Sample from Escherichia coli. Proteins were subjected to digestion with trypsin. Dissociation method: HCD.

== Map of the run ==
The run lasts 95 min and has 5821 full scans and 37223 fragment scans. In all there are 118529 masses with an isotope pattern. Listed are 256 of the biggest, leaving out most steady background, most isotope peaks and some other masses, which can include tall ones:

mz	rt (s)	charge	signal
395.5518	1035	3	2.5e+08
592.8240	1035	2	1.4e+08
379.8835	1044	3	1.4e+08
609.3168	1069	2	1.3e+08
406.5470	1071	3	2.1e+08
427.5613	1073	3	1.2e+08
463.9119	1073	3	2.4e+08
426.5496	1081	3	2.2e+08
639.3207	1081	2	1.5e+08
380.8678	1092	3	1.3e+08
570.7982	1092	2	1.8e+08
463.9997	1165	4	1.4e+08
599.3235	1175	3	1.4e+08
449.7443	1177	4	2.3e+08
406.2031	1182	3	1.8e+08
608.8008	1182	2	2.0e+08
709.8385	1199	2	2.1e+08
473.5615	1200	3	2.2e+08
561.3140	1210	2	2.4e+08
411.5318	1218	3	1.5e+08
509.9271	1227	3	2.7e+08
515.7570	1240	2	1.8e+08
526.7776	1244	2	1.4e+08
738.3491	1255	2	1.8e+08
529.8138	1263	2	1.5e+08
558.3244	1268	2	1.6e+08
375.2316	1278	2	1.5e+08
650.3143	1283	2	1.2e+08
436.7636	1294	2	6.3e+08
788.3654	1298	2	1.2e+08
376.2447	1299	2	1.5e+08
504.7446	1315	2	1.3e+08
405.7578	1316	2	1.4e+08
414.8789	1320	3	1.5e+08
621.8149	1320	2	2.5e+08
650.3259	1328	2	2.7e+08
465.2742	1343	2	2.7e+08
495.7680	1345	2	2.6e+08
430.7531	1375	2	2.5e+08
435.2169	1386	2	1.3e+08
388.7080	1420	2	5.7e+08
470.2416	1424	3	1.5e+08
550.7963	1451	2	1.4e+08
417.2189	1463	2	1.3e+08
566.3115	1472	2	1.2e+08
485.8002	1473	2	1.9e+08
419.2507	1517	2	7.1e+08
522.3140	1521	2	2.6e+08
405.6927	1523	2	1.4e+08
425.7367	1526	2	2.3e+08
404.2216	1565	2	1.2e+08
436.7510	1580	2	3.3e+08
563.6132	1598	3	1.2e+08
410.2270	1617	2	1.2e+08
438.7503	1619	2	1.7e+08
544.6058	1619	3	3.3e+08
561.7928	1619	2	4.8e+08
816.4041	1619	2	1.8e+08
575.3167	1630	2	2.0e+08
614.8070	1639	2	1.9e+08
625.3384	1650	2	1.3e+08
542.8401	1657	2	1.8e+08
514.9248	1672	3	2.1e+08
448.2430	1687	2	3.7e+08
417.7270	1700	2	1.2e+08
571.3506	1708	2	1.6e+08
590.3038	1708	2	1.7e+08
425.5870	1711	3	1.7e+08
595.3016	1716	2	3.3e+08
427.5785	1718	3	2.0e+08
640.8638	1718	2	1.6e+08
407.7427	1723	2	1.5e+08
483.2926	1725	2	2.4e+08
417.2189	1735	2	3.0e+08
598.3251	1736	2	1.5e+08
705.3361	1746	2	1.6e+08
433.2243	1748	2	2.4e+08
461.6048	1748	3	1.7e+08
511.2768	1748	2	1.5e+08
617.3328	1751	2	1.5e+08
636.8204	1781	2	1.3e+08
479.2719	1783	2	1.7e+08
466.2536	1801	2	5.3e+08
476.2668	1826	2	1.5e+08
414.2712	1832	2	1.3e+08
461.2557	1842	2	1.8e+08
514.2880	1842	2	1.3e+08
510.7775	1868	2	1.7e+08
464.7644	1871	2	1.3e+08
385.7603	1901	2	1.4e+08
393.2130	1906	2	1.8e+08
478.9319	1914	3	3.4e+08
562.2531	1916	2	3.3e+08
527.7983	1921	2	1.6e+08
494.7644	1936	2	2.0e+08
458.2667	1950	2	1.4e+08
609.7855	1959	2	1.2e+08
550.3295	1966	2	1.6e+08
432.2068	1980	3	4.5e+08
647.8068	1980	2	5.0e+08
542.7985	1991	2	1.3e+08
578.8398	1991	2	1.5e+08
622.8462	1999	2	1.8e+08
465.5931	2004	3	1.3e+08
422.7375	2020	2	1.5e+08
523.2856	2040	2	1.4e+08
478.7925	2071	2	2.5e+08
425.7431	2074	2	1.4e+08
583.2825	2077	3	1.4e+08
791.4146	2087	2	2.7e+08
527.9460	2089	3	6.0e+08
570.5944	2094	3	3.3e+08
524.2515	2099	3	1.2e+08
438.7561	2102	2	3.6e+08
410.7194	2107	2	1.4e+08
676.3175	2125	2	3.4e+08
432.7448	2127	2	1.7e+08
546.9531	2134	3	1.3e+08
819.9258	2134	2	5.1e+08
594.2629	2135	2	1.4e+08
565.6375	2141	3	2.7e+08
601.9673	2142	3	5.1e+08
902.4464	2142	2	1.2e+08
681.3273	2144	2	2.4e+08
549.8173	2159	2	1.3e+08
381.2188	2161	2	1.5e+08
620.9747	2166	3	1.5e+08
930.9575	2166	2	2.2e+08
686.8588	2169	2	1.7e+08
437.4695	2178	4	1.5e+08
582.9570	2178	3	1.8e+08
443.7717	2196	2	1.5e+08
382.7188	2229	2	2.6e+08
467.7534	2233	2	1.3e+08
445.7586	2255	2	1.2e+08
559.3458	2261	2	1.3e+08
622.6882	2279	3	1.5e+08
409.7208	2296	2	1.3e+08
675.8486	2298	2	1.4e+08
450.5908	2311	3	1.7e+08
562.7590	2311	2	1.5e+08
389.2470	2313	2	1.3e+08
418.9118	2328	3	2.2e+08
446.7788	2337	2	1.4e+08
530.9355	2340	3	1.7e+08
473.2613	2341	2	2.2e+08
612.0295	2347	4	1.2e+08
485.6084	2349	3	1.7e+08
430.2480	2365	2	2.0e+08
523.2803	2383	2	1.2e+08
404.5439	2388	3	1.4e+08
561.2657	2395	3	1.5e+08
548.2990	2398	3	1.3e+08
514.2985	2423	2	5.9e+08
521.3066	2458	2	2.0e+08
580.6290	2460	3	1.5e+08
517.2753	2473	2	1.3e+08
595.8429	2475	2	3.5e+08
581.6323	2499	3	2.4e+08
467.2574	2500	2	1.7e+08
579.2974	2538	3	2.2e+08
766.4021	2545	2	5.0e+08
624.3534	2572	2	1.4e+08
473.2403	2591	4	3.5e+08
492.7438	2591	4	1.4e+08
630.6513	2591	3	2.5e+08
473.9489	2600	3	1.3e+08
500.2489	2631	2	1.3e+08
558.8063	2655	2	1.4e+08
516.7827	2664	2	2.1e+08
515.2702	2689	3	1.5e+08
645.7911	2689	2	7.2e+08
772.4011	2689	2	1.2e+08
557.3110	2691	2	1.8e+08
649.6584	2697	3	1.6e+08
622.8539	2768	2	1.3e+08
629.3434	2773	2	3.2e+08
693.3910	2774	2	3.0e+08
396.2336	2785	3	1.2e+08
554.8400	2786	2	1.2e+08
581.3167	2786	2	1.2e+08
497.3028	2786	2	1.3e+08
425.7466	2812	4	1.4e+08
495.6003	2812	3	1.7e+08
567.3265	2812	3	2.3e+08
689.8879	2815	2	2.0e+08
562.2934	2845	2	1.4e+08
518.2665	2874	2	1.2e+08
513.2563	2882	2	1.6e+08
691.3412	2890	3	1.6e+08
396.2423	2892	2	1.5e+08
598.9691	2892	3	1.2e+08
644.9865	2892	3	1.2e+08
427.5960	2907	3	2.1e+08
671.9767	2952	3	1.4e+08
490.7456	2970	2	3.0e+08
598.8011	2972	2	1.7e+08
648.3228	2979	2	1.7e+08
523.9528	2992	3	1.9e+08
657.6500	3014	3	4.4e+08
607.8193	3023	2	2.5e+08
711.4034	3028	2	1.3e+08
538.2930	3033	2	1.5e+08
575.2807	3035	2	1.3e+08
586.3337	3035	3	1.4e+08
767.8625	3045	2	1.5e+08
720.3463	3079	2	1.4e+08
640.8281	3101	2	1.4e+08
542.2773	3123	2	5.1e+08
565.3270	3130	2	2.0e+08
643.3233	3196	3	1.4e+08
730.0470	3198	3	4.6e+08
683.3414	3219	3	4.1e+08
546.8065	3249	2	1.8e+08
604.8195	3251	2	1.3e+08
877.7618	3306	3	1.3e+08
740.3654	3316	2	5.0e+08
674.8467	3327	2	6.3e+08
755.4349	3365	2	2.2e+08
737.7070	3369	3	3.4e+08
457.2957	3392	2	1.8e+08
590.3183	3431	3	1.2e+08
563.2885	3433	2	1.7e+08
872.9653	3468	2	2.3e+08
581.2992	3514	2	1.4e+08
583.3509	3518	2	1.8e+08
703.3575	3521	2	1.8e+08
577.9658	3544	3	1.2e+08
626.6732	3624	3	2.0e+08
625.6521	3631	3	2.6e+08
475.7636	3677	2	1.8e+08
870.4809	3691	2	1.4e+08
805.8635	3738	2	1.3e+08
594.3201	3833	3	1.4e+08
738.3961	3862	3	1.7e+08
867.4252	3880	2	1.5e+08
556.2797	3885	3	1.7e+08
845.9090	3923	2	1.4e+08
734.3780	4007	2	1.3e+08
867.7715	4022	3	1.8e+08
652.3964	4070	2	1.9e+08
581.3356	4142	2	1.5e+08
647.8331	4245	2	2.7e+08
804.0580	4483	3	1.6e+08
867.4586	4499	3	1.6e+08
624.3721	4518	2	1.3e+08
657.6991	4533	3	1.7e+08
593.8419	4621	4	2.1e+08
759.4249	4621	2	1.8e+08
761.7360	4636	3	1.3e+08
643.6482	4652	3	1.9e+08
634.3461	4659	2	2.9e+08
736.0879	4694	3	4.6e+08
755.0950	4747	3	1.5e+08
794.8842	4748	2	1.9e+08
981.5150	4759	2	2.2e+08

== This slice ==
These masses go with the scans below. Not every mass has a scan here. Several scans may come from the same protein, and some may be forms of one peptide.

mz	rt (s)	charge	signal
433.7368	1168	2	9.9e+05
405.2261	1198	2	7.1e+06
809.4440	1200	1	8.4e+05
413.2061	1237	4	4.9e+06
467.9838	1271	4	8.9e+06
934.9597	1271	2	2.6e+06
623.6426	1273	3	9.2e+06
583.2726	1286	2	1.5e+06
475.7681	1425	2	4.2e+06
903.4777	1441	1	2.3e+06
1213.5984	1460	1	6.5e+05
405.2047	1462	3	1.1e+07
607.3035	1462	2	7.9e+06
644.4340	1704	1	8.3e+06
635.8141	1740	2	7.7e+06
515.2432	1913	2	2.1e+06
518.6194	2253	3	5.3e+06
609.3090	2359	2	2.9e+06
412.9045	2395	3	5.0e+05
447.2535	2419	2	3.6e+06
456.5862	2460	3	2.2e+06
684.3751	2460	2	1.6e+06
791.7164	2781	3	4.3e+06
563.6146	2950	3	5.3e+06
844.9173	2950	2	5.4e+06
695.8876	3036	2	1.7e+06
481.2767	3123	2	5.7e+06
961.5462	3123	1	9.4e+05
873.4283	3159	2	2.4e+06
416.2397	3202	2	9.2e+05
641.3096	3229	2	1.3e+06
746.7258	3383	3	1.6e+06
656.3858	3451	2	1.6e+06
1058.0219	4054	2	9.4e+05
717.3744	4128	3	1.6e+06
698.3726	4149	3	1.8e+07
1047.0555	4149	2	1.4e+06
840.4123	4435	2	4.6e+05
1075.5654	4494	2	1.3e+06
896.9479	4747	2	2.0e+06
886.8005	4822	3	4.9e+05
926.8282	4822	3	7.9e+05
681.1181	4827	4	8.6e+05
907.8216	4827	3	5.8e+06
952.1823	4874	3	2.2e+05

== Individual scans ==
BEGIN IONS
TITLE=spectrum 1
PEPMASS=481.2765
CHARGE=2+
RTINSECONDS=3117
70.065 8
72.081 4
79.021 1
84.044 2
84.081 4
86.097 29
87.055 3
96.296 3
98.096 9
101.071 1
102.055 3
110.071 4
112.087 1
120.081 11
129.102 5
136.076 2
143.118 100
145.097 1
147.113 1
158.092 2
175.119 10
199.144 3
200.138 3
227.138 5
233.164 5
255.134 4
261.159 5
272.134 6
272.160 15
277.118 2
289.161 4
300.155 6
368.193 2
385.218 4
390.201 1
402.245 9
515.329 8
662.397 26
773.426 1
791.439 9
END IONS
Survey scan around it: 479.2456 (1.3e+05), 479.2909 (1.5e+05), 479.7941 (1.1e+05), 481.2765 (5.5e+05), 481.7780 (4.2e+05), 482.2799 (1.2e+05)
First choice: [Carbamidomethyl]-LEFIINR
How sure: highly likely
Source protein: Phosphoenolpyruvate synthase (ppsA, P23538)
Identified fragments:
84.044,imm E-H2O
86.097,imm L/I
87.055,imm N
102.055,imm E
112.087,imm R-NH3
120.081,imm F
143.118,a1
158.092,y1-NH3
175.119,y1
233.164,FI-CO internal
261.159,FI internal
272.134,y2-NH3
272.160,a2
277.118,EF internal
289.161,y2
300.155,b2
385.218,y3-NH3
390.201,EFI internal
402.245,y3
515.329,y4
662.397,y5
773.426,y6-H2O
791.439,y6

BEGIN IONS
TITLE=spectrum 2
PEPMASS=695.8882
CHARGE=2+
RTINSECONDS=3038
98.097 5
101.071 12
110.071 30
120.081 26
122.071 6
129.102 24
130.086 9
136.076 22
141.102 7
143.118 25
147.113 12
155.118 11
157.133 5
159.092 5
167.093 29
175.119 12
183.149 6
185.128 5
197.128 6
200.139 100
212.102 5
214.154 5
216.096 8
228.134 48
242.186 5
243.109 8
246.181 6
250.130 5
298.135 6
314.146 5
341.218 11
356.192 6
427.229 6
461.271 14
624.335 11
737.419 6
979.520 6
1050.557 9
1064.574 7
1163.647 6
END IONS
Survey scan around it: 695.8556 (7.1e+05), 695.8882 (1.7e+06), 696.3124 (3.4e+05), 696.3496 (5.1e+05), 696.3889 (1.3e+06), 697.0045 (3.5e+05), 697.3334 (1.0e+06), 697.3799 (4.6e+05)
First choice: [Carbamidomethyl]-GLLANQLYSQVK
How sure: more likely than not
Source protein: tRNA N6-adenosine threonylcarbamoyltransferase (tsaD, Q8XBK3), if the peptide is right
Identified fragments:
101.071,imm Q
129.102,y1-H2O
130.086,y1-NH3
136.076,imm Y
147.113,y1
157.133,LA-CO internal
185.128,LA internal
200.139,a2
216.096,SQ internal
228.134,b2
243.109,NQ internal
246.181,y2
314.146,ANQ internal
341.218,b3
356.192,NQL internal
427.229,LANQ internal
461.271,y4
624.335,y5
737.419,y6
979.520,y8
1050.557,y9
1163.647,y10

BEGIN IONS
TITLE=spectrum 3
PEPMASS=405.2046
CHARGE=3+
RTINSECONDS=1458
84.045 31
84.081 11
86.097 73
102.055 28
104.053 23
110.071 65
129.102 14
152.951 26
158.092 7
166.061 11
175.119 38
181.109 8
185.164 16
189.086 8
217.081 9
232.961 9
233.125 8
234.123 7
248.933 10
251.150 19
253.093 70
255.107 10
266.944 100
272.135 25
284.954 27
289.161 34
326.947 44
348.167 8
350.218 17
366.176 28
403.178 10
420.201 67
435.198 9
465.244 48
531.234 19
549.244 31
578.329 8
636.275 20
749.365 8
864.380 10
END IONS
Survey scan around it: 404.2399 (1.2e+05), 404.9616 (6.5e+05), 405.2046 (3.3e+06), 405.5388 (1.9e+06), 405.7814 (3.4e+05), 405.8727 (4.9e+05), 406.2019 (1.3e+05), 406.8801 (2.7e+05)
First choice: VIHDISEMNR
How sure: almost certain
Source protein: Phosphoenolpyruvate synthase (ppsA, P23538)
Identified fragments:
84.045,imm E-H2O
86.097,imm L/I
102.055,imm E
104.053,imm M
110.071,imm H
158.092,y1-NH3
175.119,y1
185.164,a2
189.086,SE-CO internal
217.081,SE internal
233.125,b4(2+)
251.150,IH internal
253.093,HD internal
272.135,y2-NH3
289.161,y2
350.218,b3
366.176,y6-H2O(2+)
403.178,y3-NH3
420.201,y3
465.244,b4
531.234,y4-H2O
549.244,y4
578.329,b5
636.275,y5
749.365,y6
864.380,y7

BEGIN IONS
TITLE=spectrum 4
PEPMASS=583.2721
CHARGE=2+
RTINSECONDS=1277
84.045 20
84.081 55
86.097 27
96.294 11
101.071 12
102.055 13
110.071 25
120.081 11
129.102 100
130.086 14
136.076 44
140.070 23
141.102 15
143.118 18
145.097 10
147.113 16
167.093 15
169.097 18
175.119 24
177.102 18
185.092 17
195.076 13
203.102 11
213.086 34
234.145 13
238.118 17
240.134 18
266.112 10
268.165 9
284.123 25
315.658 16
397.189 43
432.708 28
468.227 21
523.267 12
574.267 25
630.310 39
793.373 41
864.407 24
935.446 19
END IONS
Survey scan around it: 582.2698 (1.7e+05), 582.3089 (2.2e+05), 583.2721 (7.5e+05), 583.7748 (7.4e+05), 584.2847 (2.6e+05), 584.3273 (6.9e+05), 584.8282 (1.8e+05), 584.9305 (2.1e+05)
First choice: ETAAYGH[Carbamidomethyl]FGR
How sure: more likely than not
Source protein: S-adenosylmethionine synthase (metK, P0A819), if the peptide is right
Identified fragments:
84.045,imm E-H2O
102.055,a1
110.071,imm H
120.081,imm F
136.076,imm Y
175.119,y1
203.102,a2
213.086,b2-H2O
284.123,b3-H2O
315.658,y5(2+)
397.189,y6(2+)
432.708,y7(2+)
468.227,y8(2+)
574.267,precursor-H2O(2+)
630.310,y5
793.373,y6
864.407,y7
935.446,y8

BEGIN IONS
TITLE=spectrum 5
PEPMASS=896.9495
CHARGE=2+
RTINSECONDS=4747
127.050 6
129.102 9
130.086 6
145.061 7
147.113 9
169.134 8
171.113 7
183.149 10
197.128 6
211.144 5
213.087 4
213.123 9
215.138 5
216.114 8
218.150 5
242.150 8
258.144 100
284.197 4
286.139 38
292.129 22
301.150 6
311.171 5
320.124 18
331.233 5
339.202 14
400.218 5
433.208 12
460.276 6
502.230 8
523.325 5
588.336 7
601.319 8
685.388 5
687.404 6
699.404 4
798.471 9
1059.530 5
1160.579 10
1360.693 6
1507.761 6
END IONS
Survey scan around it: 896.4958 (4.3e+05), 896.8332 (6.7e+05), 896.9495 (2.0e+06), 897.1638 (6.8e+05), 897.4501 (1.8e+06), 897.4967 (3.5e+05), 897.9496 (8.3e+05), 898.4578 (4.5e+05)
First choice: [Carbamidomethyl]-DIFSLTNEEVQELAK
How sure: more likely than not
Runners-up: D[Carbamidomethyl]IFSLTNEEVQELAK, less likely
The fragments leave the site open.
Source protein: Phosphoenolpyruvate synthase (ppsA, P23538), if the peptide is right
Identified fragments (top candidate):
129.102,y1-H2O
130.086,y1-NH3
145.061,a1
147.113,y1
197.128,LT-H2O internal
215.138,LT internal
218.150,y2
258.144,a2
286.139,b2
331.233,y3
433.208,b3
460.276,y4
502.230,b4-H2O
588.336,y5
687.404,y6
1059.530,y9
1160.579,y10
1360.693,y12
1507.761,y13

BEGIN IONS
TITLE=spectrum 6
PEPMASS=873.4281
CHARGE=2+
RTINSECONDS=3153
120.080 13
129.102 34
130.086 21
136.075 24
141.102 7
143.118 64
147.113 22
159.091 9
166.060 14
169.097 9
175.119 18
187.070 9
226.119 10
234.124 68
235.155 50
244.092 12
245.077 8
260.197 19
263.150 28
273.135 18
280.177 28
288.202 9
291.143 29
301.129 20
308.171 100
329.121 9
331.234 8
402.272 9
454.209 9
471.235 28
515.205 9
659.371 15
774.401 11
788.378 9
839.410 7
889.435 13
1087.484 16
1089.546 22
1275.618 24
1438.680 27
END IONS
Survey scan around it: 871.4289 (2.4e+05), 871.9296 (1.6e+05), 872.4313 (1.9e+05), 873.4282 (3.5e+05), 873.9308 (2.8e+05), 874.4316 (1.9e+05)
First choice: [Carbamidomethyl]-LHYWSLDDEQAAIK
How sure: more likely than not
Runners-up: LH[Carbamidomethyl]YWSLDDEQAAIK, less likely
The fragments leave the site open.
Source protein: Protein FdhE (fdhE, P13024)
Identified fragments (top candidate):
129.102,y1-H2O
130.086,y1-NH3
136.075,imm Y
143.118,a1
147.113,y1
159.091,imm W
245.077,DE internal
260.197,y2
273.135,HY-CO internal
280.177,a2
301.129,HY internal
308.171,b2
331.234,y3
402.272,y4
471.235,b3
659.371,y6
774.401,y7
788.378,y13(2+)
839.410,b6-H2O
889.435,y8
1087.484,b8
1089.546,y10
1275.618,y11
1438.680,y12

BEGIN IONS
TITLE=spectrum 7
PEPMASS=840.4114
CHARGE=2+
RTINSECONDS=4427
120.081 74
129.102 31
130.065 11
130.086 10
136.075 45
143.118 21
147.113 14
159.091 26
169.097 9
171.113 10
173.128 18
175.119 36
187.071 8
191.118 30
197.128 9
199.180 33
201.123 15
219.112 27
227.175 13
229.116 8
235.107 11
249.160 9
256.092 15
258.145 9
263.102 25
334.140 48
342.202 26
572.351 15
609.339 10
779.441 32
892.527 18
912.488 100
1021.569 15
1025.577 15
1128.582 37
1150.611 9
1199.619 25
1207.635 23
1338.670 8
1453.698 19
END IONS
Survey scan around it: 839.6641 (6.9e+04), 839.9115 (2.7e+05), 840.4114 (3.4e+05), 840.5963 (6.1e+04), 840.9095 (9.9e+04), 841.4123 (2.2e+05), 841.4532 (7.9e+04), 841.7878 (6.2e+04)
First choice: AFDFACLPNEGVGLAR
How sure: almost certain
Source protein: Phosphoenolpyruvate synthase (ppsA, P23538)
Identified fragments:
120.081,imm F
143.118,GL-CO internal
171.113,GL internal
175.119,y1
187.071,EG internal
191.118,a2
219.112,b2
235.107,FD-CO internal
263.102,FD internal
334.140,b3
572.351,y6
912.488,y9
1025.577,y10
1128.582,y11
1199.619,y12

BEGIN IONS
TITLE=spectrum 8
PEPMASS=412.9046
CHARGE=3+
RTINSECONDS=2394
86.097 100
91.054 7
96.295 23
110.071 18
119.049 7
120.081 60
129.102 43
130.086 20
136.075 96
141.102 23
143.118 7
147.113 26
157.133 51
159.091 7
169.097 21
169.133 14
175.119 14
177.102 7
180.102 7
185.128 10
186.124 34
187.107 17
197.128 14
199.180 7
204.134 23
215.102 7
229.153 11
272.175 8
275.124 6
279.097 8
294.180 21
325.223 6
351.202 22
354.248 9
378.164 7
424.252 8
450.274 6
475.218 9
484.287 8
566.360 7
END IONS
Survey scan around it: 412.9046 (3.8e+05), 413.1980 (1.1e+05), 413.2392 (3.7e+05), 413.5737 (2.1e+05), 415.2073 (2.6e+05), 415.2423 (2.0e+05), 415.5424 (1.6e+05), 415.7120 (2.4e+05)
First choice: AIK[Carbamidomethyl]PVYDVFK
How sure: about even
Runners-up: [Carbamidomethyl]-AIKPVYDVFK, less likely
The fragments leave the site open.
Source protein: sn-glycerol-3-phosphate-binding periplasmic protein UgpB (ugpB, P0AG81), if the peptide is right
Identified fragments (top candidate):
86.097,imm L/I
120.081,imm F
129.102,y1-H2O
130.086,y1-NH3
136.075,imm Y
147.113,y1
157.133,a2
185.128,b2
187.107,DV-CO internal
197.128,y3(2+)
215.102,DV internal
279.097,YD internal
294.180,y2
378.164,VYD internal
450.274,b4-NH3
475.218,PVYD internal
566.360,b5

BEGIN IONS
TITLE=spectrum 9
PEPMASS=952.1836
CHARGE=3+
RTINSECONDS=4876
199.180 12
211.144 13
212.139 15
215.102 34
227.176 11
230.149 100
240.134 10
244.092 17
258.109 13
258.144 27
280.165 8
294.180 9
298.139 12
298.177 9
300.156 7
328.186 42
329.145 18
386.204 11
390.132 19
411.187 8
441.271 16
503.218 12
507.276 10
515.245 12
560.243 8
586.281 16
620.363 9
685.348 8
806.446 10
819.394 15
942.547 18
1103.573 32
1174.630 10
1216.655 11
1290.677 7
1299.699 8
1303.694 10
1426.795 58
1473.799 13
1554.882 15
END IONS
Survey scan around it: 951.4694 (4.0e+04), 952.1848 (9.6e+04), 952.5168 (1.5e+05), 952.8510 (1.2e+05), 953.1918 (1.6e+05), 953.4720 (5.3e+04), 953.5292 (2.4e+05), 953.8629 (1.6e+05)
First choice: [Carbamidomethyl]-SLQEAVMEEIIKPILPAEWLTSATK
How sure: more likely than not
Source protein: S-adenosylmethionine synthase (metK, P0A819), if the peptide is right
Identified fragments:
199.180,II-CO internal
211.144,PI internal
227.176,II internal
230.149,a2
240.134,b2-H2O
258.109,QE internal
258.144,b2
298.139,PAE internal
300.156,EAV internal
329.145,QEA internal
386.204,b3
390.132,MEE internal
503.218,MEEI internal
507.276,y5
515.245,b4
586.281,b5
620.363,y6
685.348,b6
806.446,y7
1103.573,y10
1174.630,b20(2+)
1216.655,y11
1290.677,y23-NH3(2+)
1426.795,y13
1554.882,y14

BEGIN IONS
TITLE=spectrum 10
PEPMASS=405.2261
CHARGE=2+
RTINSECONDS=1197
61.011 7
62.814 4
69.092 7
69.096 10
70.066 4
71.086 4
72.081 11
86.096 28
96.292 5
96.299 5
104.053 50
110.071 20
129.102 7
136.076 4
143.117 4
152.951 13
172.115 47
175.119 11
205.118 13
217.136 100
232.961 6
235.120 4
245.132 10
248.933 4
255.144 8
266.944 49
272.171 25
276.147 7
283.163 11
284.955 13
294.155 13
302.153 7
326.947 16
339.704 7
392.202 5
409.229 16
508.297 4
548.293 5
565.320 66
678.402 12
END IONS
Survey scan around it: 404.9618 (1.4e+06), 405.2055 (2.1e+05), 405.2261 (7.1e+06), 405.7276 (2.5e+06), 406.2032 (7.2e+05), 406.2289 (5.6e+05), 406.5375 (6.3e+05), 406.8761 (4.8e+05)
First choice: MIGVHPR
How sure: almost certain
Source protein: Phosphoenolpyruvate synthase (ppsA, P23538)
Identified fragments:
70.066,imm P
72.081,imm V
86.096,imm L/I
104.053,imm M
110.071,imm H
175.119,y1
217.136,a2
235.120,HP internal
245.132,b2
255.144,y2-NH3
272.171,y2
283.163,y5(2+)
294.155,GVH internal
302.153,b3
339.704,y6(2+)
392.202,y3-NH3
409.229,y3
508.297,y4
548.293,y5-NH3
565.320,y5
678.402,y6

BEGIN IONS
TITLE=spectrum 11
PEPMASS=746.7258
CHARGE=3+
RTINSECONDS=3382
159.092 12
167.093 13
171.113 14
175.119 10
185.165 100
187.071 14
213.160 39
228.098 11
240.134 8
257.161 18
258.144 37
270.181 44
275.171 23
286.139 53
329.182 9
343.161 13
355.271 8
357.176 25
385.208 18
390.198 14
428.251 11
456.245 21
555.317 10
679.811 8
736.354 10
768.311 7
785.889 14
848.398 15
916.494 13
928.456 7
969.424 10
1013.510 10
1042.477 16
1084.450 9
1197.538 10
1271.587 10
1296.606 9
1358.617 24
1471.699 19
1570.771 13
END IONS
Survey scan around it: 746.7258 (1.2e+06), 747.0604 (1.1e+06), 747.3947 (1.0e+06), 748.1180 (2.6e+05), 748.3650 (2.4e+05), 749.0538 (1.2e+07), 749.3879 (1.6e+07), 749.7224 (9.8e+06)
First choice: IVGIDAVVLSTQH[Carbamidomethyl]SEEIDQK
How sure: highly likely
Source protein: S-adenosylmethionine synthase (metK, P0A819)
Identified fragments:
171.113,GI internal
185.165,a2
187.071,DA internal
213.160,b2
257.161,y2-H2O
258.144,y2-NH3
270.181,b3
275.171,y2
286.139,GID internal
357.176,IDQ internal
385.208,VGID internal
390.198,y3
679.811,y11(2+)
736.354,y12(2+)
785.889,y13(2+)
848.398,y7
928.456,y16(2+)
1013.510,y18(2+)
1042.477,y8
1271.587,y10
1358.617,y11
1471.699,y12
1570.771,y13

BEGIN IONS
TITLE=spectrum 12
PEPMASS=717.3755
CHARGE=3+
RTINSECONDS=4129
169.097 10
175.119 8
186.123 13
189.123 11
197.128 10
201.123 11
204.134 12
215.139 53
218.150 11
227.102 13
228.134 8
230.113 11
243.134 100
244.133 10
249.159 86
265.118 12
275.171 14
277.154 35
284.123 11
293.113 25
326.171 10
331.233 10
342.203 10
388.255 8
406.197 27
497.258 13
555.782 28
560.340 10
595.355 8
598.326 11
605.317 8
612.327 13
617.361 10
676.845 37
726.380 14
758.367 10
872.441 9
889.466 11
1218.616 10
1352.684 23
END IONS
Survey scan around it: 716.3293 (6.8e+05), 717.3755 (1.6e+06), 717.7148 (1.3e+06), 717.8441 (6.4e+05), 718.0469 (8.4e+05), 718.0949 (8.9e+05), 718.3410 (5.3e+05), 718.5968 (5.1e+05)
First choice: IYELLDK[Carbamidomethyl]TDIDDVTQLAK
How sure: less likely
Runners-up: IYELLD[Carbamidomethyl]KTDIDDVTQLAK, less likely
The fragments leave the site open.
Source protein: Phosphoenolpyruvate synthase (ppsA, P23538), if the peptide is right
Identified fragments (top candidate):
201.123,y2-NH3
218.150,y2
249.159,a2
277.154,b2
331.233,y3
342.203,LLD internal
406.197,b3
560.340,y5
872.441,y8-NH3
889.466,y8
1218.616,y11

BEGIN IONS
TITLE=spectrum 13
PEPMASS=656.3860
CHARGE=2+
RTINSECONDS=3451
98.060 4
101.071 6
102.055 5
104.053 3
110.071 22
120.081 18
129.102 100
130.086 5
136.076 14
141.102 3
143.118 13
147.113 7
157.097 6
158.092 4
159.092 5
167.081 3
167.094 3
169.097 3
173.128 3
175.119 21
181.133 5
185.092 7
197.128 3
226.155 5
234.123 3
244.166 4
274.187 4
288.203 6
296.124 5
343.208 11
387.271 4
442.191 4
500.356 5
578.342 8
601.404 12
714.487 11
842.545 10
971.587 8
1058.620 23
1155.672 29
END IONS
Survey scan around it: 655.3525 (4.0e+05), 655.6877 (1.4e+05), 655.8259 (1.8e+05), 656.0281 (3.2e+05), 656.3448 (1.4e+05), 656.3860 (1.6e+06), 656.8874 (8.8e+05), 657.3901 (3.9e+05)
First choice: [Carbamidomethyl]-VPSEQLTLLVR
How sure: highly likely
Source protein: S-adenosylmethionine synthase (metK, P0A819)
Identified fragments:
101.071,imm Q
102.055,imm E
129.102,a1
157.097,b1
158.092,y1-NH3
167.081,PS-H2O internal
175.119,y1
185.092,PS internal
226.155,a2
274.187,y2
387.271,y3
442.191,PSEQ internal
500.356,y4
578.342,y10(2+)
601.404,y5
714.487,y6
842.545,y7
971.587,y8
1058.620,y9
1155.672,y10

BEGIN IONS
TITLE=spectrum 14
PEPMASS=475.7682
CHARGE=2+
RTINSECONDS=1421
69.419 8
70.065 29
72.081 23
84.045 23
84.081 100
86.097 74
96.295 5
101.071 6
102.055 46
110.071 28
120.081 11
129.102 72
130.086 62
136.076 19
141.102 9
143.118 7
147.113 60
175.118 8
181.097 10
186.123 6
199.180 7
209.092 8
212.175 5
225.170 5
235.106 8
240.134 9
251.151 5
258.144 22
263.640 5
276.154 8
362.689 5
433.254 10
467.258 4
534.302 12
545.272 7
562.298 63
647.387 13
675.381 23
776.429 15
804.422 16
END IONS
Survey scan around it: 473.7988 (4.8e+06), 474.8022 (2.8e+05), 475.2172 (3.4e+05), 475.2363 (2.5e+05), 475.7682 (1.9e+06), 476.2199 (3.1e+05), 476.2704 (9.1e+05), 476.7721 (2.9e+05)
First choice: RLYELEK
How sure: almost certain
Source protein: Ribosomal silencing factor RsfS (rsfS, P0AAT6)
Identified fragments:
84.045,imm E-H2O
84.081,imm K-NH3
86.097,imm L/I
102.055,imm E
129.102,y1-H2O
130.086,y1-NH3
136.076,imm Y
147.113,y1
258.144,y2-H2O
276.154,y2
433.254,b3
467.258,precursor-NH3(2+)
534.302,a4
545.272,b4-NH3
562.298,b4
647.387,a5
675.381,b5
776.429,a6
804.422,b6

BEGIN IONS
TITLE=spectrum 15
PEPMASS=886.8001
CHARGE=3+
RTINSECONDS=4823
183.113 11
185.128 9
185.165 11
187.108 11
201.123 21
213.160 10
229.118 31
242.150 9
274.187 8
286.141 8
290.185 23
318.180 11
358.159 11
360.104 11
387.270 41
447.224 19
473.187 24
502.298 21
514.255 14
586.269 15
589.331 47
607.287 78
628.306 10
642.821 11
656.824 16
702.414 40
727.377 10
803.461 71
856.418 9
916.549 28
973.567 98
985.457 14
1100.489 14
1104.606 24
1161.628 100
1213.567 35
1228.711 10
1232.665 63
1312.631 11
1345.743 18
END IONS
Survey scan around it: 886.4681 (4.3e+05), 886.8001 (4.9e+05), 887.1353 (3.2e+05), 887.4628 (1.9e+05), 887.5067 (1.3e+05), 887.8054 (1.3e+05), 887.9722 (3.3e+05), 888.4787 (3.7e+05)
First choice: IDEDLKNQAADVLAGMGLTISDLVR with an M+1 precursor
How sure: almost certain
Source protein: Antitoxin DinJ (dinJ, Q47150)
Identified fragments:
185.128,LA internal
185.165,VL-CO internal
201.123,a2
213.160,VL internal
229.118,b2
242.150,LAG internal
274.187,y2
286.141,ADV internal
358.159,b3
360.104,DED internal
387.270,y3
473.187,b4
502.298,y4
514.255,b9(2+)
586.269,b5
589.331,y5
607.287,b11(2+)
656.824,b12(2+)
702.414,y6
803.461,y7
916.549,y8
973.567,y9
1104.606,y10
1161.628,y11
1213.567,b11
1232.665,y12
1312.631,b12
1345.743,y13

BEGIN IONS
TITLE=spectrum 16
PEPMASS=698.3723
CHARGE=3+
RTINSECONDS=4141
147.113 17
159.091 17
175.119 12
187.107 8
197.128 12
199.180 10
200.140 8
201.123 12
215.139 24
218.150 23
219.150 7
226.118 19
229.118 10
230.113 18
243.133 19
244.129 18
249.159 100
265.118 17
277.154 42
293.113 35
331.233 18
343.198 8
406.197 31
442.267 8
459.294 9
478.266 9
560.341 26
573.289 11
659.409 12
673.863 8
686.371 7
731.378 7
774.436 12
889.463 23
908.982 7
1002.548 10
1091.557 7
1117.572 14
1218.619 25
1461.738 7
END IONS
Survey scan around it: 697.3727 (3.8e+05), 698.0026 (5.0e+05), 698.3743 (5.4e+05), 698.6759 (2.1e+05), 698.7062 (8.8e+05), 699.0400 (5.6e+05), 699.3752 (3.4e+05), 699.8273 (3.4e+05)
First choice: IYELLDKTDIDDVTQLAK
How sure: almost certain
Source protein: Phosphoenolpyruvate synthase (ppsA, P23538)
Identified fragments:
147.113,y1
200.140,y2-H2O
201.123,y2-NH3
215.139,EL-CO internal
218.150,y2
229.118,LD internal
230.113,TQ internal
243.133,EL internal
244.129,DK internal
249.159,a2
265.118,YE-CO internal
277.154,b2
293.113,YE internal
331.233,y3
343.198,TQL internal
406.197,b3
442.267,y4-NH3
459.294,y4
560.341,y5
659.409,y6
673.863,y12(2+)
731.378,y13(2+)
774.436,y7
889.463,y8
908.982,y16(2+)
1002.548,y9
1091.557,b9
1117.572,y10
1218.619,y11
1461.738,y13

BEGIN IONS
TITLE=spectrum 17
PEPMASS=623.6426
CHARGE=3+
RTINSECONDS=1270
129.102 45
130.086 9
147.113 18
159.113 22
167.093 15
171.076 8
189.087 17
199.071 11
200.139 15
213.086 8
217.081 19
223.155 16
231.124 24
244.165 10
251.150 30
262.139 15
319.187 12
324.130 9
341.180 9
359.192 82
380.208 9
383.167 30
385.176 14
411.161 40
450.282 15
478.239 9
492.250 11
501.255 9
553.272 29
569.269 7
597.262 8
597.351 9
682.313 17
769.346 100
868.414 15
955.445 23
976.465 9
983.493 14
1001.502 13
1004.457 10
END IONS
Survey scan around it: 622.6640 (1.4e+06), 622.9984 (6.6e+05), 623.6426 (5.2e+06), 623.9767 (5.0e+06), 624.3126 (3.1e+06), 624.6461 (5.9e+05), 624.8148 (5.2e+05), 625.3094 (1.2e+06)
First choice: AKHLFTSESVSEGHPDK
How sure: almost certain
Source protein: S-adenosylmethionine synthase (metK, P0A819)
Identified fragments:
129.102,y1-H2O
130.086,y1-NH3
147.113,y1
171.076,TS-H2O internal
189.087,TS internal
199.071,SE-H2O internal
200.139,b2
213.086,PD internal
217.081,SE internal
223.155,HL-CO internal
251.150,HL internal
262.139,y2
319.187,b3-H2O
324.130,EGH internal
341.180,y3-H2O
359.192,y3
385.176,y7(2+)
411.161,SEGH internal
450.282,b4
478.239,y4-H2O
492.250,b9-H2O(2+)
501.255,b9(2+)
553.272,y5
597.351,b5
682.313,y6
769.346,y7
868.414,y8
955.445,y9
983.493,b9-H2O
1001.502,b9

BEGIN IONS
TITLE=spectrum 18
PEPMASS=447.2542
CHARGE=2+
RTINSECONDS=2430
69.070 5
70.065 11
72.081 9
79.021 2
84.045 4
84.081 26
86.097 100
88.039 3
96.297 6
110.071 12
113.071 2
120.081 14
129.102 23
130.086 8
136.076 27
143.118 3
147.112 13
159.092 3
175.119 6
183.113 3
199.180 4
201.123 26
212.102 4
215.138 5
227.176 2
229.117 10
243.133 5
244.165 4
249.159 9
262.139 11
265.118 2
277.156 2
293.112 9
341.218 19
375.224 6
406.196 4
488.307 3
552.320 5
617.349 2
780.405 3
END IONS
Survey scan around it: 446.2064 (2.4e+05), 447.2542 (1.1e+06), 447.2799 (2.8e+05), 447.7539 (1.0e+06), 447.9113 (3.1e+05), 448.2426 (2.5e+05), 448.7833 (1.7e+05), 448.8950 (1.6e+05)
Compared with scan 16, this peptide measures about 1199.60 Da lighter. Shared peaks include that scan's b2, b3 and y1. Shifted by that mass: scan 16's y13 to 262.139 (y2 here).
First choice: IYELLDK
How sure: almost certain
Source protein: Phosphoenolpyruvate synthase (ppsA, P23538)
Identified fragments:
84.045,imm E-H2O
84.081,imm K-NH3
86.097,imm L/I
88.039,imm D
129.102,y1-H2O
130.086,y1-NH3
136.076,imm Y
147.112,y1
199.180,LL-CO internal
201.123,LD-CO internal
215.138,EL-CO internal
227.176,LL internal
229.117,LD internal
243.133,EL internal
249.159,a2
262.139,y2
265.118,YE-CO internal
277.156,b2
293.112,YE internal
375.224,y3
406.196,b3
488.307,y4
617.349,y5
780.405,y6

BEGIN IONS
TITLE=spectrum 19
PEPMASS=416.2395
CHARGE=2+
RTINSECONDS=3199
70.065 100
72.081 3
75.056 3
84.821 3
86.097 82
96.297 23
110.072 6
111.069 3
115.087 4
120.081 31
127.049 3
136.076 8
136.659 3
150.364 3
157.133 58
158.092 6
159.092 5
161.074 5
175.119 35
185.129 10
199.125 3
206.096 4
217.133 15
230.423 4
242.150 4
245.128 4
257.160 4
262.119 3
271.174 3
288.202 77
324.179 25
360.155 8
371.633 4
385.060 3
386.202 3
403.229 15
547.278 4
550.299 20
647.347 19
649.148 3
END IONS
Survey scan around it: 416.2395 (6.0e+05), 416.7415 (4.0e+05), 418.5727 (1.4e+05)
First choice: ALPFDLR
How sure: almost certain
Source protein: Antitoxin DinJ (dinJ, Q47150)
Identified fragments:
70.065,imm P
86.097,imm L/I
120.081,imm F
157.133,a2
158.092,y1-NH3
175.119,y1
185.129,b2
217.133,PF-CO internal
245.128,PF internal
271.174,y2-NH3
288.202,y2
324.179,y5(2+)
360.155,PFD internal
386.202,y3-NH3
403.229,y3
550.299,y4
647.347,y5

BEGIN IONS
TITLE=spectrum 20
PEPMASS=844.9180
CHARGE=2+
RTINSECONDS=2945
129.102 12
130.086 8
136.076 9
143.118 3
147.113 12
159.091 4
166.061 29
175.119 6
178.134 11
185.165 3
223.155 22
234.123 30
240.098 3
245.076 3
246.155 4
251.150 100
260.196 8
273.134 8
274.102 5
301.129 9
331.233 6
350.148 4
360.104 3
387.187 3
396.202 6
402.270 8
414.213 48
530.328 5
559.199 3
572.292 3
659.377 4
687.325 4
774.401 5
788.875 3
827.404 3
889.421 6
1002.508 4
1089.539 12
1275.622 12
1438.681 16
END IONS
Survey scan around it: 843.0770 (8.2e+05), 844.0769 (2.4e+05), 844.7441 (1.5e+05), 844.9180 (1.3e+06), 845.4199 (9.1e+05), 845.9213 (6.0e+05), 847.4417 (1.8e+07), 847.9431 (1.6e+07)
First choice: LHYWSLDDEQAAIK
How sure: almost certain
Source protein: Protein FdhE (fdhE, P13024)
Identified fragments:
129.102,y1-H2O
130.086,y1-NH3
136.076,imm Y
147.113,y1
159.091,imm W
223.155,a2
245.076,DE internal
251.150,b2
260.196,y2
273.134,HY-CO internal
301.129,HY internal
331.233,y3
350.148,YW internal
360.104,DDE internal
396.202,b3-H2O
402.270,y4
414.213,b3
530.328,y5
659.377,y6
687.325,b5
774.401,y7
889.421,y8
1002.508,y9
1089.539,y10
1275.622,y11
1438.681,y12

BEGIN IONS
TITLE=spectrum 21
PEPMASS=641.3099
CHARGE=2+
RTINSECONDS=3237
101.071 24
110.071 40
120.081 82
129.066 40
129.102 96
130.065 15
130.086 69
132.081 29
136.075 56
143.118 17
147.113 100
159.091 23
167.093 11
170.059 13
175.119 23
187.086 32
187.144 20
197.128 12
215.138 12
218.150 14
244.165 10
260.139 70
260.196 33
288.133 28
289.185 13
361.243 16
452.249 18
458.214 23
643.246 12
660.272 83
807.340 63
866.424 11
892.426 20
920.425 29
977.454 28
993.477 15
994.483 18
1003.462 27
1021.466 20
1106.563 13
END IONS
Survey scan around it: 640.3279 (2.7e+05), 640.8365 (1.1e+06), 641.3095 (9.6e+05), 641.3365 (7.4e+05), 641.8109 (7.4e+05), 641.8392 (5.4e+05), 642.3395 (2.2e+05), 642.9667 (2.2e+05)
First choice: TWQDLADYAAK
How sure: almost certain
Source protein: sn-glycerol-3-phosphate-binding periplasmic protein UgpB (ugpB, P0AG81)
Identified fragments:
101.071,imm Q
129.102,y1-H2O
130.086,y1-NH3
136.075,imm Y
147.113,y1
159.091,imm W
218.150,y2
260.139,a2
288.133,b2
289.185,y3
452.249,y4
866.424,y8
977.454,y9-NH3
994.483,y9

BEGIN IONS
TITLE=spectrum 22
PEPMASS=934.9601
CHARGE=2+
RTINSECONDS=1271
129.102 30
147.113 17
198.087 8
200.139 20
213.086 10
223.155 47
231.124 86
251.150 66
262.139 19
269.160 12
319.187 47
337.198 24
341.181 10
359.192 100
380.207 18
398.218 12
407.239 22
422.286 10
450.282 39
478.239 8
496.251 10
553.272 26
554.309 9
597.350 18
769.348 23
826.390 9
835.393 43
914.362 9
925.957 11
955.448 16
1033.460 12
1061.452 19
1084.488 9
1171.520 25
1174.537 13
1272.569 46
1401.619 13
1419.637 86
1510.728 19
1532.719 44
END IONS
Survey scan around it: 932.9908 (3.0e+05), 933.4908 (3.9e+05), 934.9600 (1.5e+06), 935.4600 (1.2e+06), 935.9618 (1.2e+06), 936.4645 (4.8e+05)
Same neutral mass as scan 17, in a different charge state and at about the same time. Recurring here: scan 17's b4, b5, y1, y2, y3, y5, y7 and y9.
First choice: AKHLFTSESVSEGHPDK
How sure: almost certain
Source protein: S-adenosylmethionine synthase (metK, P0A819)
Identified fragments:
129.102,y1-H2O
147.113,y1
200.139,b2
213.086,PD internal
223.155,HL-CO internal
251.150,HL internal
262.139,y2
319.187,b3-H2O
337.198,b3
341.181,y3-H2O
359.192,y3
398.218,HLF internal
422.286,a4
450.282,b4
478.239,y4-H2O
496.251,y4
553.272,y5
597.350,b5
769.348,y7
826.390,y15-H2O(2+)
835.393,y15(2+)
925.957,precursor-H2O(2+)
955.448,y9
1084.488,y10
1171.520,y11
1272.569,y12
1401.619,y13-H2O
1419.637,y13
1510.728,b14
1532.719,y14

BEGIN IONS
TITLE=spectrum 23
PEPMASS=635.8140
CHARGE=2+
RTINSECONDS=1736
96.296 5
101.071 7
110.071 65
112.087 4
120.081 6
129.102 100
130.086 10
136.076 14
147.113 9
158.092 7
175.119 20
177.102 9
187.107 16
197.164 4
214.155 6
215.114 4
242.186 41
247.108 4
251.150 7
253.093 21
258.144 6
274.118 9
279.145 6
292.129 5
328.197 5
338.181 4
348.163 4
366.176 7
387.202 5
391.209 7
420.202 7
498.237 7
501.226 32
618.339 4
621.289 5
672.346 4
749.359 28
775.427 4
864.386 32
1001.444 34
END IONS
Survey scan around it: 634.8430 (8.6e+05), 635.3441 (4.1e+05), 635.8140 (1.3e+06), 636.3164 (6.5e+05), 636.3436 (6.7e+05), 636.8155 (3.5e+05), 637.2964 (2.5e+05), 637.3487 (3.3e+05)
Against scan 3, the neutral mass is about 57.02 Da heavier. The peaks in common include scan 3's y1, y3, y6 and y7.
First choice: [Carbamidomethyl]-VIHDISEMNR
How sure: about even
Source protein: Phosphoenolpyruvate synthase (ppsA, P23538), if the peptide is right
Identified fragments:
110.071,imm H
112.087,imm R-NH3
129.102,a1
158.092,y1-NH3
175.119,y1
242.186,a2
251.150,IH internal
253.093,HD internal
366.176,y6-H2O(2+)
420.202,y3
501.226,y8(2+)
749.359,y6
864.386,y7
1001.444,y8

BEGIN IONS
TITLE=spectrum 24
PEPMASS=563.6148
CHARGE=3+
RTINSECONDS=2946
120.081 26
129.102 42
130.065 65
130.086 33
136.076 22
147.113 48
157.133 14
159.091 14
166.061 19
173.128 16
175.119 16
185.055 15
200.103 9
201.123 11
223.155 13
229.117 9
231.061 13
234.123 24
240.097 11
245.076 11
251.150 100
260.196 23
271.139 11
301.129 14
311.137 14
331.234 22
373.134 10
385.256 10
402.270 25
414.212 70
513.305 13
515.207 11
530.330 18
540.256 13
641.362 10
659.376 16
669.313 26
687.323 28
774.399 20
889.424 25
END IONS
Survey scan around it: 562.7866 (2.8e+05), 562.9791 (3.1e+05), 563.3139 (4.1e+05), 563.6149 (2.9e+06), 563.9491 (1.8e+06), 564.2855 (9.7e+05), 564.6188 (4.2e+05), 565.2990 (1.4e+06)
Same neutral mass as scan 20, at another charge and at about the same time. The peaks in common include that scan's y1, y2, y3, y4, y5, y6, y7 and y8.
First choice: LHYWSLDDEQAAIK
How sure: almost certain
Source protein: Protein FdhE (fdhE, P13024)
Identified fragments:
129.102,y1-H2O
130.086,y1-NH3
136.076,imm Y
147.113,y1
159.091,imm W
173.128,SL-CO internal
200.103,QA internal
201.123,SL internal
223.155,a2
229.117,LD internal
231.061,DD internal
245.076,DE internal
251.150,b2
260.196,y2
271.139,QAA internal
301.129,HY internal
331.234,y3
373.134,DEQ internal
402.270,y4
414.212,b3
513.305,y5-NH3
530.330,y5
641.362,y6-H2O
659.376,y6
669.313,b5-H2O
687.323,b5
774.399,y7
889.424,y8

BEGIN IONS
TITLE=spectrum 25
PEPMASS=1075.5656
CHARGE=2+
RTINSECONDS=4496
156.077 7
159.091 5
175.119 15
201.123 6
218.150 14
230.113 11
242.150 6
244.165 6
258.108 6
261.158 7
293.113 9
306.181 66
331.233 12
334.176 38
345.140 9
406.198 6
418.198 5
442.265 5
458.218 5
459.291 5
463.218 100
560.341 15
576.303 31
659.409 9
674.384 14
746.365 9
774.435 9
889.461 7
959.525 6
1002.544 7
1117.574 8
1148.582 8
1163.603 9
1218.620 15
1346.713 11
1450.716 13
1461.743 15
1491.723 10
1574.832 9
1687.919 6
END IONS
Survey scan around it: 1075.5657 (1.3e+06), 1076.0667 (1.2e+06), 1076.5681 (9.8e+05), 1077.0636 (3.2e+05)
Compared with scan 16, the neutral mass is about 57.02 Da heavier. Recurring here: scan 16's y5, y6, y7, y8, y9, y10, y11 and y13. Moved by the same mass: that scan's b2 to 334.176, b3 to 463.218, b9 to 1148.582.
First choice: [Carbamidomethyl]-IYELLDKTDIDDVTQLAK
How sure: more likely than not
Source protein: Phosphoenolpyruvate synthase (ppsA, P23538), if the peptide is right
Identified fragments:
201.123,y2-NH3
218.150,y2
230.113,TQ internal
242.150,QL internal
293.113,YE internal
306.181,a2
331.233,y3
334.176,b2
406.198,YEL internal
442.265,y4-NH3
459.291,y4
463.218,b3
560.341,y5
576.303,b4
659.409,y6
746.365,b12(2+)
774.435,y7
889.461,y8
1002.544,y9
1117.574,y10
1148.582,b9
1218.620,y11
1346.713,y12
1461.743,y13
1491.723,b12
1574.832,y14
1687.919,y15

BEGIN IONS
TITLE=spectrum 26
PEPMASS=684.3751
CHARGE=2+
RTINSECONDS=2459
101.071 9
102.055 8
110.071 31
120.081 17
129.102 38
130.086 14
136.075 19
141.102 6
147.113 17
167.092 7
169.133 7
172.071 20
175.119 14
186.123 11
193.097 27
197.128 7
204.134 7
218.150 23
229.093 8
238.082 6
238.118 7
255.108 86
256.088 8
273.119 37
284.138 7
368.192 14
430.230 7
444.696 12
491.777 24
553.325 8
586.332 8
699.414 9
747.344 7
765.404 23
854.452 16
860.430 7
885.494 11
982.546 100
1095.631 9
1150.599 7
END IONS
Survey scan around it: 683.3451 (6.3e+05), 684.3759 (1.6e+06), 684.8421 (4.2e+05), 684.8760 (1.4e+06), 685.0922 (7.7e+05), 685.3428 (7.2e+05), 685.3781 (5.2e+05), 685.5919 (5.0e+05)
First choice: NGTLPWLRPDAK
How sure: almost certain
Source protein: S-adenosylmethionine synthase (metK, P0A819)
Identified fragments:
129.102,y1-H2O
130.086,y1-NH3
147.113,y1
172.071,b2
218.150,y2
255.108,b3-H2O
273.119,b3
284.138,PW internal
368.192,b4-H2O
430.230,y4
491.777,y8(2+)
553.325,PWLR internal
586.332,y5
699.414,y6
765.404,PWLRPD internal
885.494,y7
982.546,y8
1095.631,y9
1150.599,b10

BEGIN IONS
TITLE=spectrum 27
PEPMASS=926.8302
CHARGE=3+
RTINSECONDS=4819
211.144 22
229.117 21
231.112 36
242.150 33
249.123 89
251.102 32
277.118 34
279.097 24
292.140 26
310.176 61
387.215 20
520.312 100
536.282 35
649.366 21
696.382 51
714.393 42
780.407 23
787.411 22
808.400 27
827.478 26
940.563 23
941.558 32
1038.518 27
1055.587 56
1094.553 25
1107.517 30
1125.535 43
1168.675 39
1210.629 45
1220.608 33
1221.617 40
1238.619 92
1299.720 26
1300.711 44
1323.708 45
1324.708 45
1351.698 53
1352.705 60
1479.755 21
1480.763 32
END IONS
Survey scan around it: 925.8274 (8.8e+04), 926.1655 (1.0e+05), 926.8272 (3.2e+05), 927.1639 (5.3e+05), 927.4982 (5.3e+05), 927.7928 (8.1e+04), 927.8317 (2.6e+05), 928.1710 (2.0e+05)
First choice: EFFDLRPYGLIQMLDLLH[Carbamidomethyl]PIYK
How sure: more likely than not
Source protein: S-adenosylmethionine synthase (metK, P0A819), if the peptide is right
Identified fragments:
211.144,PI internal
229.117,DL internal
242.150,IQ internal
249.123,a2
277.118,b2
292.140,H[Carbamidomethyl]P internal
310.176,y2
520.312,y4
536.282,DLLH[Carbamidomethyl] internal
714.393,y5
780.407,a6
808.400,b6
827.478,y6
940.563,y7
1055.587,y8
1107.517,b9-H2O
1125.535,b9
1168.675,y9
1210.629,a10
1220.608,b10-H2O
1221.617,b10-H2O isotope
1238.619,b10
1299.720,y10
1323.708,a11
1324.708,a11 isotope
1351.698,b11
1352.705,b11 isotope
1479.755,b12
1480.763,b12 isotope

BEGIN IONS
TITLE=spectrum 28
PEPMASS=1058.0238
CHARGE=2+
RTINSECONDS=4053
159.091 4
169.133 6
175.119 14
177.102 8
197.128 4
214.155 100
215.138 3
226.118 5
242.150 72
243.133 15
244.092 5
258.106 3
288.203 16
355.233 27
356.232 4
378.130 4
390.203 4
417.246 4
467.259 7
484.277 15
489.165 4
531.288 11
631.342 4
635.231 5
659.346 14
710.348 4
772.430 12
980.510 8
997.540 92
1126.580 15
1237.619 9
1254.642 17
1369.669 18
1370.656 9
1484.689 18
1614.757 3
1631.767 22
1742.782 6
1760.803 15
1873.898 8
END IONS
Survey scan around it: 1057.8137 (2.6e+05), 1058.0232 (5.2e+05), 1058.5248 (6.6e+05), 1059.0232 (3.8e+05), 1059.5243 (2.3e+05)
First choice: [Carbamidomethyl]-ALLEFDDQEPQLQNEIR
How sure: more likely than not
Source protein: Phosphoenolpyruvate synthase (ppsA, P23538), if the peptide is right
Identified fragments:
175.119,y1
214.155,a2
215.138,LE-CO internal
226.118,PQ internal
242.150,b2
243.133,LE internal
244.092,DQ internal
258.106,QE internal
288.203,y2
355.233,b3
378.130,FDD internal
390.203,LEF internal
417.246,y3
467.259,PQLQ internal
484.277,b4
531.288,y4
631.342,b5
659.346,y5
710.348,PQLQNE internal
772.430,y6
980.510,y8-NH3
997.540,y8
1126.580,y9
1237.619,y10-NH3
1254.642,y10
1369.669,y11
1484.689,y12
1631.767,y13
1742.782,y14-H2O
1760.803,y14
1873.898,y15

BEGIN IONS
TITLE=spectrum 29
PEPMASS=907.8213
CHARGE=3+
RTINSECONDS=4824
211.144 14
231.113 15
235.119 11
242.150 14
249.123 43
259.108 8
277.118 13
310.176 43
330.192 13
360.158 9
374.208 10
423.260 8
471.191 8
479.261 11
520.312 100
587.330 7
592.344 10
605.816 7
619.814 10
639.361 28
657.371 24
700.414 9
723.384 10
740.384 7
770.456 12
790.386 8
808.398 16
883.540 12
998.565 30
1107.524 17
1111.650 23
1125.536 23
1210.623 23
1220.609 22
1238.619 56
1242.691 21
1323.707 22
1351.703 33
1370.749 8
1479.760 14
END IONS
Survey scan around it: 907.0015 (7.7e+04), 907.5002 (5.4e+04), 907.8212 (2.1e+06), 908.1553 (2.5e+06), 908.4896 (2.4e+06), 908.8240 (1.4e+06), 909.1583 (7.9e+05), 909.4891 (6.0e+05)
First choice: EFFDLRPYGLIQMLDLLHPIYK
How sure: almost certain
Source protein: S-adenosylmethionine synthase (metK, P0A819)
Identified fragments:
211.144,PI internal
235.119,HP internal
242.150,IQ internal
249.123,a2
259.108,b2-H2O
277.118,b2
310.176,y2
360.158,MLD internal
374.208,PIY internal
423.260,y3
479.261,DLLH internal
520.312,y4
619.814,b10(2+)
657.371,y5
740.384,b12(2+)
770.456,y6
790.386,b6-H2O
808.398,b6
883.540,y7
998.565,y8
1107.524,b9-H2O
1111.650,y9
1125.536,b9
1210.623,a10
1220.609,b10-H2O
1238.619,b10
1242.691,y10
1323.707,a11
1351.703,b11
1370.749,y11
1479.760,b12

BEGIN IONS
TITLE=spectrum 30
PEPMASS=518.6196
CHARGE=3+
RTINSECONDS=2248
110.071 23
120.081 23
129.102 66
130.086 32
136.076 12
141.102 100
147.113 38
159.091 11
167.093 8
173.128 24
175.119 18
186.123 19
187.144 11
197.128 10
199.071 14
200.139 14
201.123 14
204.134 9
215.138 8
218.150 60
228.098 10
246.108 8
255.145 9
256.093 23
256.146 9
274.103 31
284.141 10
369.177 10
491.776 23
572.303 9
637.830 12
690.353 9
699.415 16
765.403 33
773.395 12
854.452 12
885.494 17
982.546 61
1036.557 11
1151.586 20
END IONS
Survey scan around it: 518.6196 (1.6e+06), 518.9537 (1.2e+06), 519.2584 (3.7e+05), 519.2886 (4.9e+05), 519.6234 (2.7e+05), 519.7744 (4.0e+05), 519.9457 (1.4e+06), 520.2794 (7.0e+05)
Relative to scan 26, the neutral mass is about 186.10 Da heavier. Recurring here: scan 26's y1, y2, y6, y7, y8 and y8(2+).
First choice: K[Carboxymethyl]NGTLPWLRPDAK
How sure: about even
Source protein: S-adenosylmethionine synthase (metK, P0A819), if the peptide is right
Identified fragments:
129.102,y1-H2O
130.086,y1-NH3
147.113,y1
159.091,imm W
167.093,y3(2+)
200.139,y2-H2O
201.123,y2-NH3
218.150,y2
491.776,y8(2+)
572.303,b5
699.415,y6
765.403,PWLRPD internal
885.494,y7
982.546,y8

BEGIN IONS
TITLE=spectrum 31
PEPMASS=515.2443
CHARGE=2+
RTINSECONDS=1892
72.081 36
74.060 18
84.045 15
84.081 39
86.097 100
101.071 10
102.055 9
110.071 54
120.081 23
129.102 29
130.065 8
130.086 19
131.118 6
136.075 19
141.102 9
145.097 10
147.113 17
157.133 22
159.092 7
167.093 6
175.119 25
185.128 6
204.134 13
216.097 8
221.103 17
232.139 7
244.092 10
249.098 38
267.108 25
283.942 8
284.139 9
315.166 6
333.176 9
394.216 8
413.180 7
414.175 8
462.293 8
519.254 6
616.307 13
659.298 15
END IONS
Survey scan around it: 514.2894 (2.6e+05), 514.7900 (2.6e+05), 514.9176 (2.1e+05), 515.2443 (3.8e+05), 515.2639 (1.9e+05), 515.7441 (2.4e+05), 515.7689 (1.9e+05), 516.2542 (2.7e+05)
First choice: EHFPWE[Carbamidomethyl]K
How sure: more likely than not
Source protein: S-adenosylmethionine synthase (metK, P0A819), if the peptide is right
Identified fragments:
84.045,imm E-H2O
84.081,imm K-NH3
102.055,a1
110.071,imm H
120.081,imm F
129.102,y1-H2O
130.086,y1-NH3
147.113,y1
159.092,imm W
249.098,b2-H2O
267.108,b2
315.166,y2-H2O
333.176,y2
414.175,b3
519.254,y3
616.307,y4

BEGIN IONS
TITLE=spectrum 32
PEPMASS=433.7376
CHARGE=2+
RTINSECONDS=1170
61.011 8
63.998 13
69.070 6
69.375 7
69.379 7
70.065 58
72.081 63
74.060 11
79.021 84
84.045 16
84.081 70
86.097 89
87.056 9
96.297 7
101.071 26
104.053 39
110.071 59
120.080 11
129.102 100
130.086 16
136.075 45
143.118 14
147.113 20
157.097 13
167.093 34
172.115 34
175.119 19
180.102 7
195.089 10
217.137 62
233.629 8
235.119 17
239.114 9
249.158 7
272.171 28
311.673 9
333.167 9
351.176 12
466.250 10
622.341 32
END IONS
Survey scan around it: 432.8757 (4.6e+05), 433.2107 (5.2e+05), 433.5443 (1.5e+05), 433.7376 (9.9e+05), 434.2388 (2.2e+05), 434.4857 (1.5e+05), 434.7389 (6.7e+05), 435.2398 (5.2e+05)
Relative to scan 10, this peptide measures about 57.02 Da heavier. Shared peaks include scan 10's y1 and y2. Shifted by that mass, divided by the ion's charge: scan 10's y3 to 466.250, y5 to 622.341, y5(2+) to 311.673.
First choice: MIGVH[Carbamidomethyl]PR
How sure: about even
Source protein: Phosphoenolpyruvate synthase (ppsA, P23538), if the peptide is right
Identified fragments:
70.065,imm P
72.081,imm V
86.097,imm L/I
104.053,imm M
110.071,imm H
129.102,GV-CO internal
157.097,GV internal
175.119,y1
217.137,a2
272.171,y2
311.673,y5(2+)
351.176,GVH[Carbamidomethyl] internal
466.250,y3
622.341,y5

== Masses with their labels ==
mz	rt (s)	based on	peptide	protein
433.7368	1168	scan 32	MIGVH[Carbamidomethyl]PR (uncertain)	ppsA, if the peptide is right
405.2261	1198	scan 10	MIGVHPR	ppsA
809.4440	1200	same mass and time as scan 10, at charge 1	MIGVHPR	ppsA
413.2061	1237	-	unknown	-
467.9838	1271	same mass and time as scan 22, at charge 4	AKHLFTSESVSEGHPDK	metK
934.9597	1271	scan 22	AKHLFTSESVSEGHPDK	metK
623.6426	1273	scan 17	AKHLFTSESVSEGHPDK	metK
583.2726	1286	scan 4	ETAAYGH[Carbamidomethyl]FGR (uncertain)	metK, if the peptide is right
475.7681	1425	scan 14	RLYELEK	rsfS
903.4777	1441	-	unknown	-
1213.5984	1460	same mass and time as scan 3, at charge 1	VIHDISEMNR	ppsA
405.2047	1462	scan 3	VIHDISEMNR	ppsA
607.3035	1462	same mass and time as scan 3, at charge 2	VIHDISEMNR	ppsA
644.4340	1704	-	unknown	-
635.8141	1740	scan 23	[Carbamidomethyl]-VIHDISEMNR (uncertain)	ppsA, if the peptide is right
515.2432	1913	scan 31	EHFPWE[Carbamidomethyl]K (uncertain)	metK, if the peptide is right
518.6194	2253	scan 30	K[Carboxymethyl]NGTLPWLRPDAK (uncertain)	metK, if the peptide is right
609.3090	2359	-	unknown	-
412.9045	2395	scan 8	AIK[Carbamidomethyl]PVYDVFK (only a guess)	ugpB, if the peptide is right
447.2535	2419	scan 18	IYELLDK	ppsA
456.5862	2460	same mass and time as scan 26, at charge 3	NGTLPWLRPDAK	metK
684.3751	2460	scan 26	NGTLPWLRPDAK	metK
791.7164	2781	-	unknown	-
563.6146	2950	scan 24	LHYWSLDDEQAAIK	fdhE
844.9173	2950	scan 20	LHYWSLDDEQAAIK	fdhE
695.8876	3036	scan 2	[Carbamidomethyl]-GLLANQLYSQVK (uncertain)	tsaD, if the peptide is right
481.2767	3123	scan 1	[Carbamidomethyl]-LEFIINR	ppsA
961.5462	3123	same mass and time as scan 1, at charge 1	[Carbamidomethyl]-LEFIINR	ppsA
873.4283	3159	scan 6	[Carbamidomethyl]-LHYWSLDDEQAAIK (site uncertain)	fdhE
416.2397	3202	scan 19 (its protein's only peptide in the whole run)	ALPFDLR	dinJ (rests on one peptide)
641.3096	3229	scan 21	TWQDLADYAAK	ugpB
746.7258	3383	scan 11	IVGIDAVVLSTQH[Carbamidomethyl]SEEIDQK	metK
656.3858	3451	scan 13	[Carbamidomethyl]-VPSEQLTLLVR	metK
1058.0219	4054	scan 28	[Carbamidomethyl]-ALLEFDDQEPQLQNEIR (uncertain)	ppsA, if the peptide is right
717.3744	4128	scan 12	IYELLDK[Carbamidomethyl]TDIDDVTQLAK (only a guess)	ppsA, if the peptide is right
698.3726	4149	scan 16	IYELLDKTDIDDVTQLAK	ppsA
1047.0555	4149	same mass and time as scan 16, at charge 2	IYELLDKTDIDDVTQLAK	ppsA
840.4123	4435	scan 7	AFDFACLPNEGVGLAR	ppsA
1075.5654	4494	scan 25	[Carbamidomethyl]-IYELLDKTDIDDVTQLAK (uncertain)	ppsA, if the peptide is right
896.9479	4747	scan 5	[Carbamidomethyl]-DIFSLTNEEVQELAK (uncertain)	ppsA, if the peptide is right
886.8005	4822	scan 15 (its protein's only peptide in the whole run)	IDEDLKNQAADVLAGMGLTISDLVR with an M+1 precursor	dinJ (rests on one peptide)
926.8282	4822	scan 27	EFFDLRPYGLIQMLDLLH[Carbamidomethyl]PIYK (uncertain)	metK, if the peptide is right
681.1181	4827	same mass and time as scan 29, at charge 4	EFFDLRPYGLIQMLDLLHPIYK	metK
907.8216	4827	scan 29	EFFDLRPYGLIQMLDLLHPIYK	metK
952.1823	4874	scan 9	[Carbamidomethyl]-SLQEAVMEEIIKPILPAEWLTSATK (uncertain)	metK, if the peptide is right

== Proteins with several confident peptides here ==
- Scans 1, 3, 7, 10, 16 and 18: 6 peptides of Phosphoenolpyruvate synthase (ppsA, P23538). These scans cover residues 69-86, 376-385 and 496-525 of its 792 residues. Scans 5, 12, 23, 25, 28 and 32 may belong here too.
- Scans 11, 13, 17, 22, 26 and 29: 5 peptides of S-adenosylmethionine synthase (metK, P0A819). These scans cover residues 2-18, 155-166, 178-197 and 321-353 of its 384 residues. Scans 4, 9, 27, 30 and 31 may belong here too.
- Scans 15 and 19: 2 peptides of Antitoxin DinJ (dinJ, Q47150). These scans cover residues 11-35 and 46-52 of its 86 residues.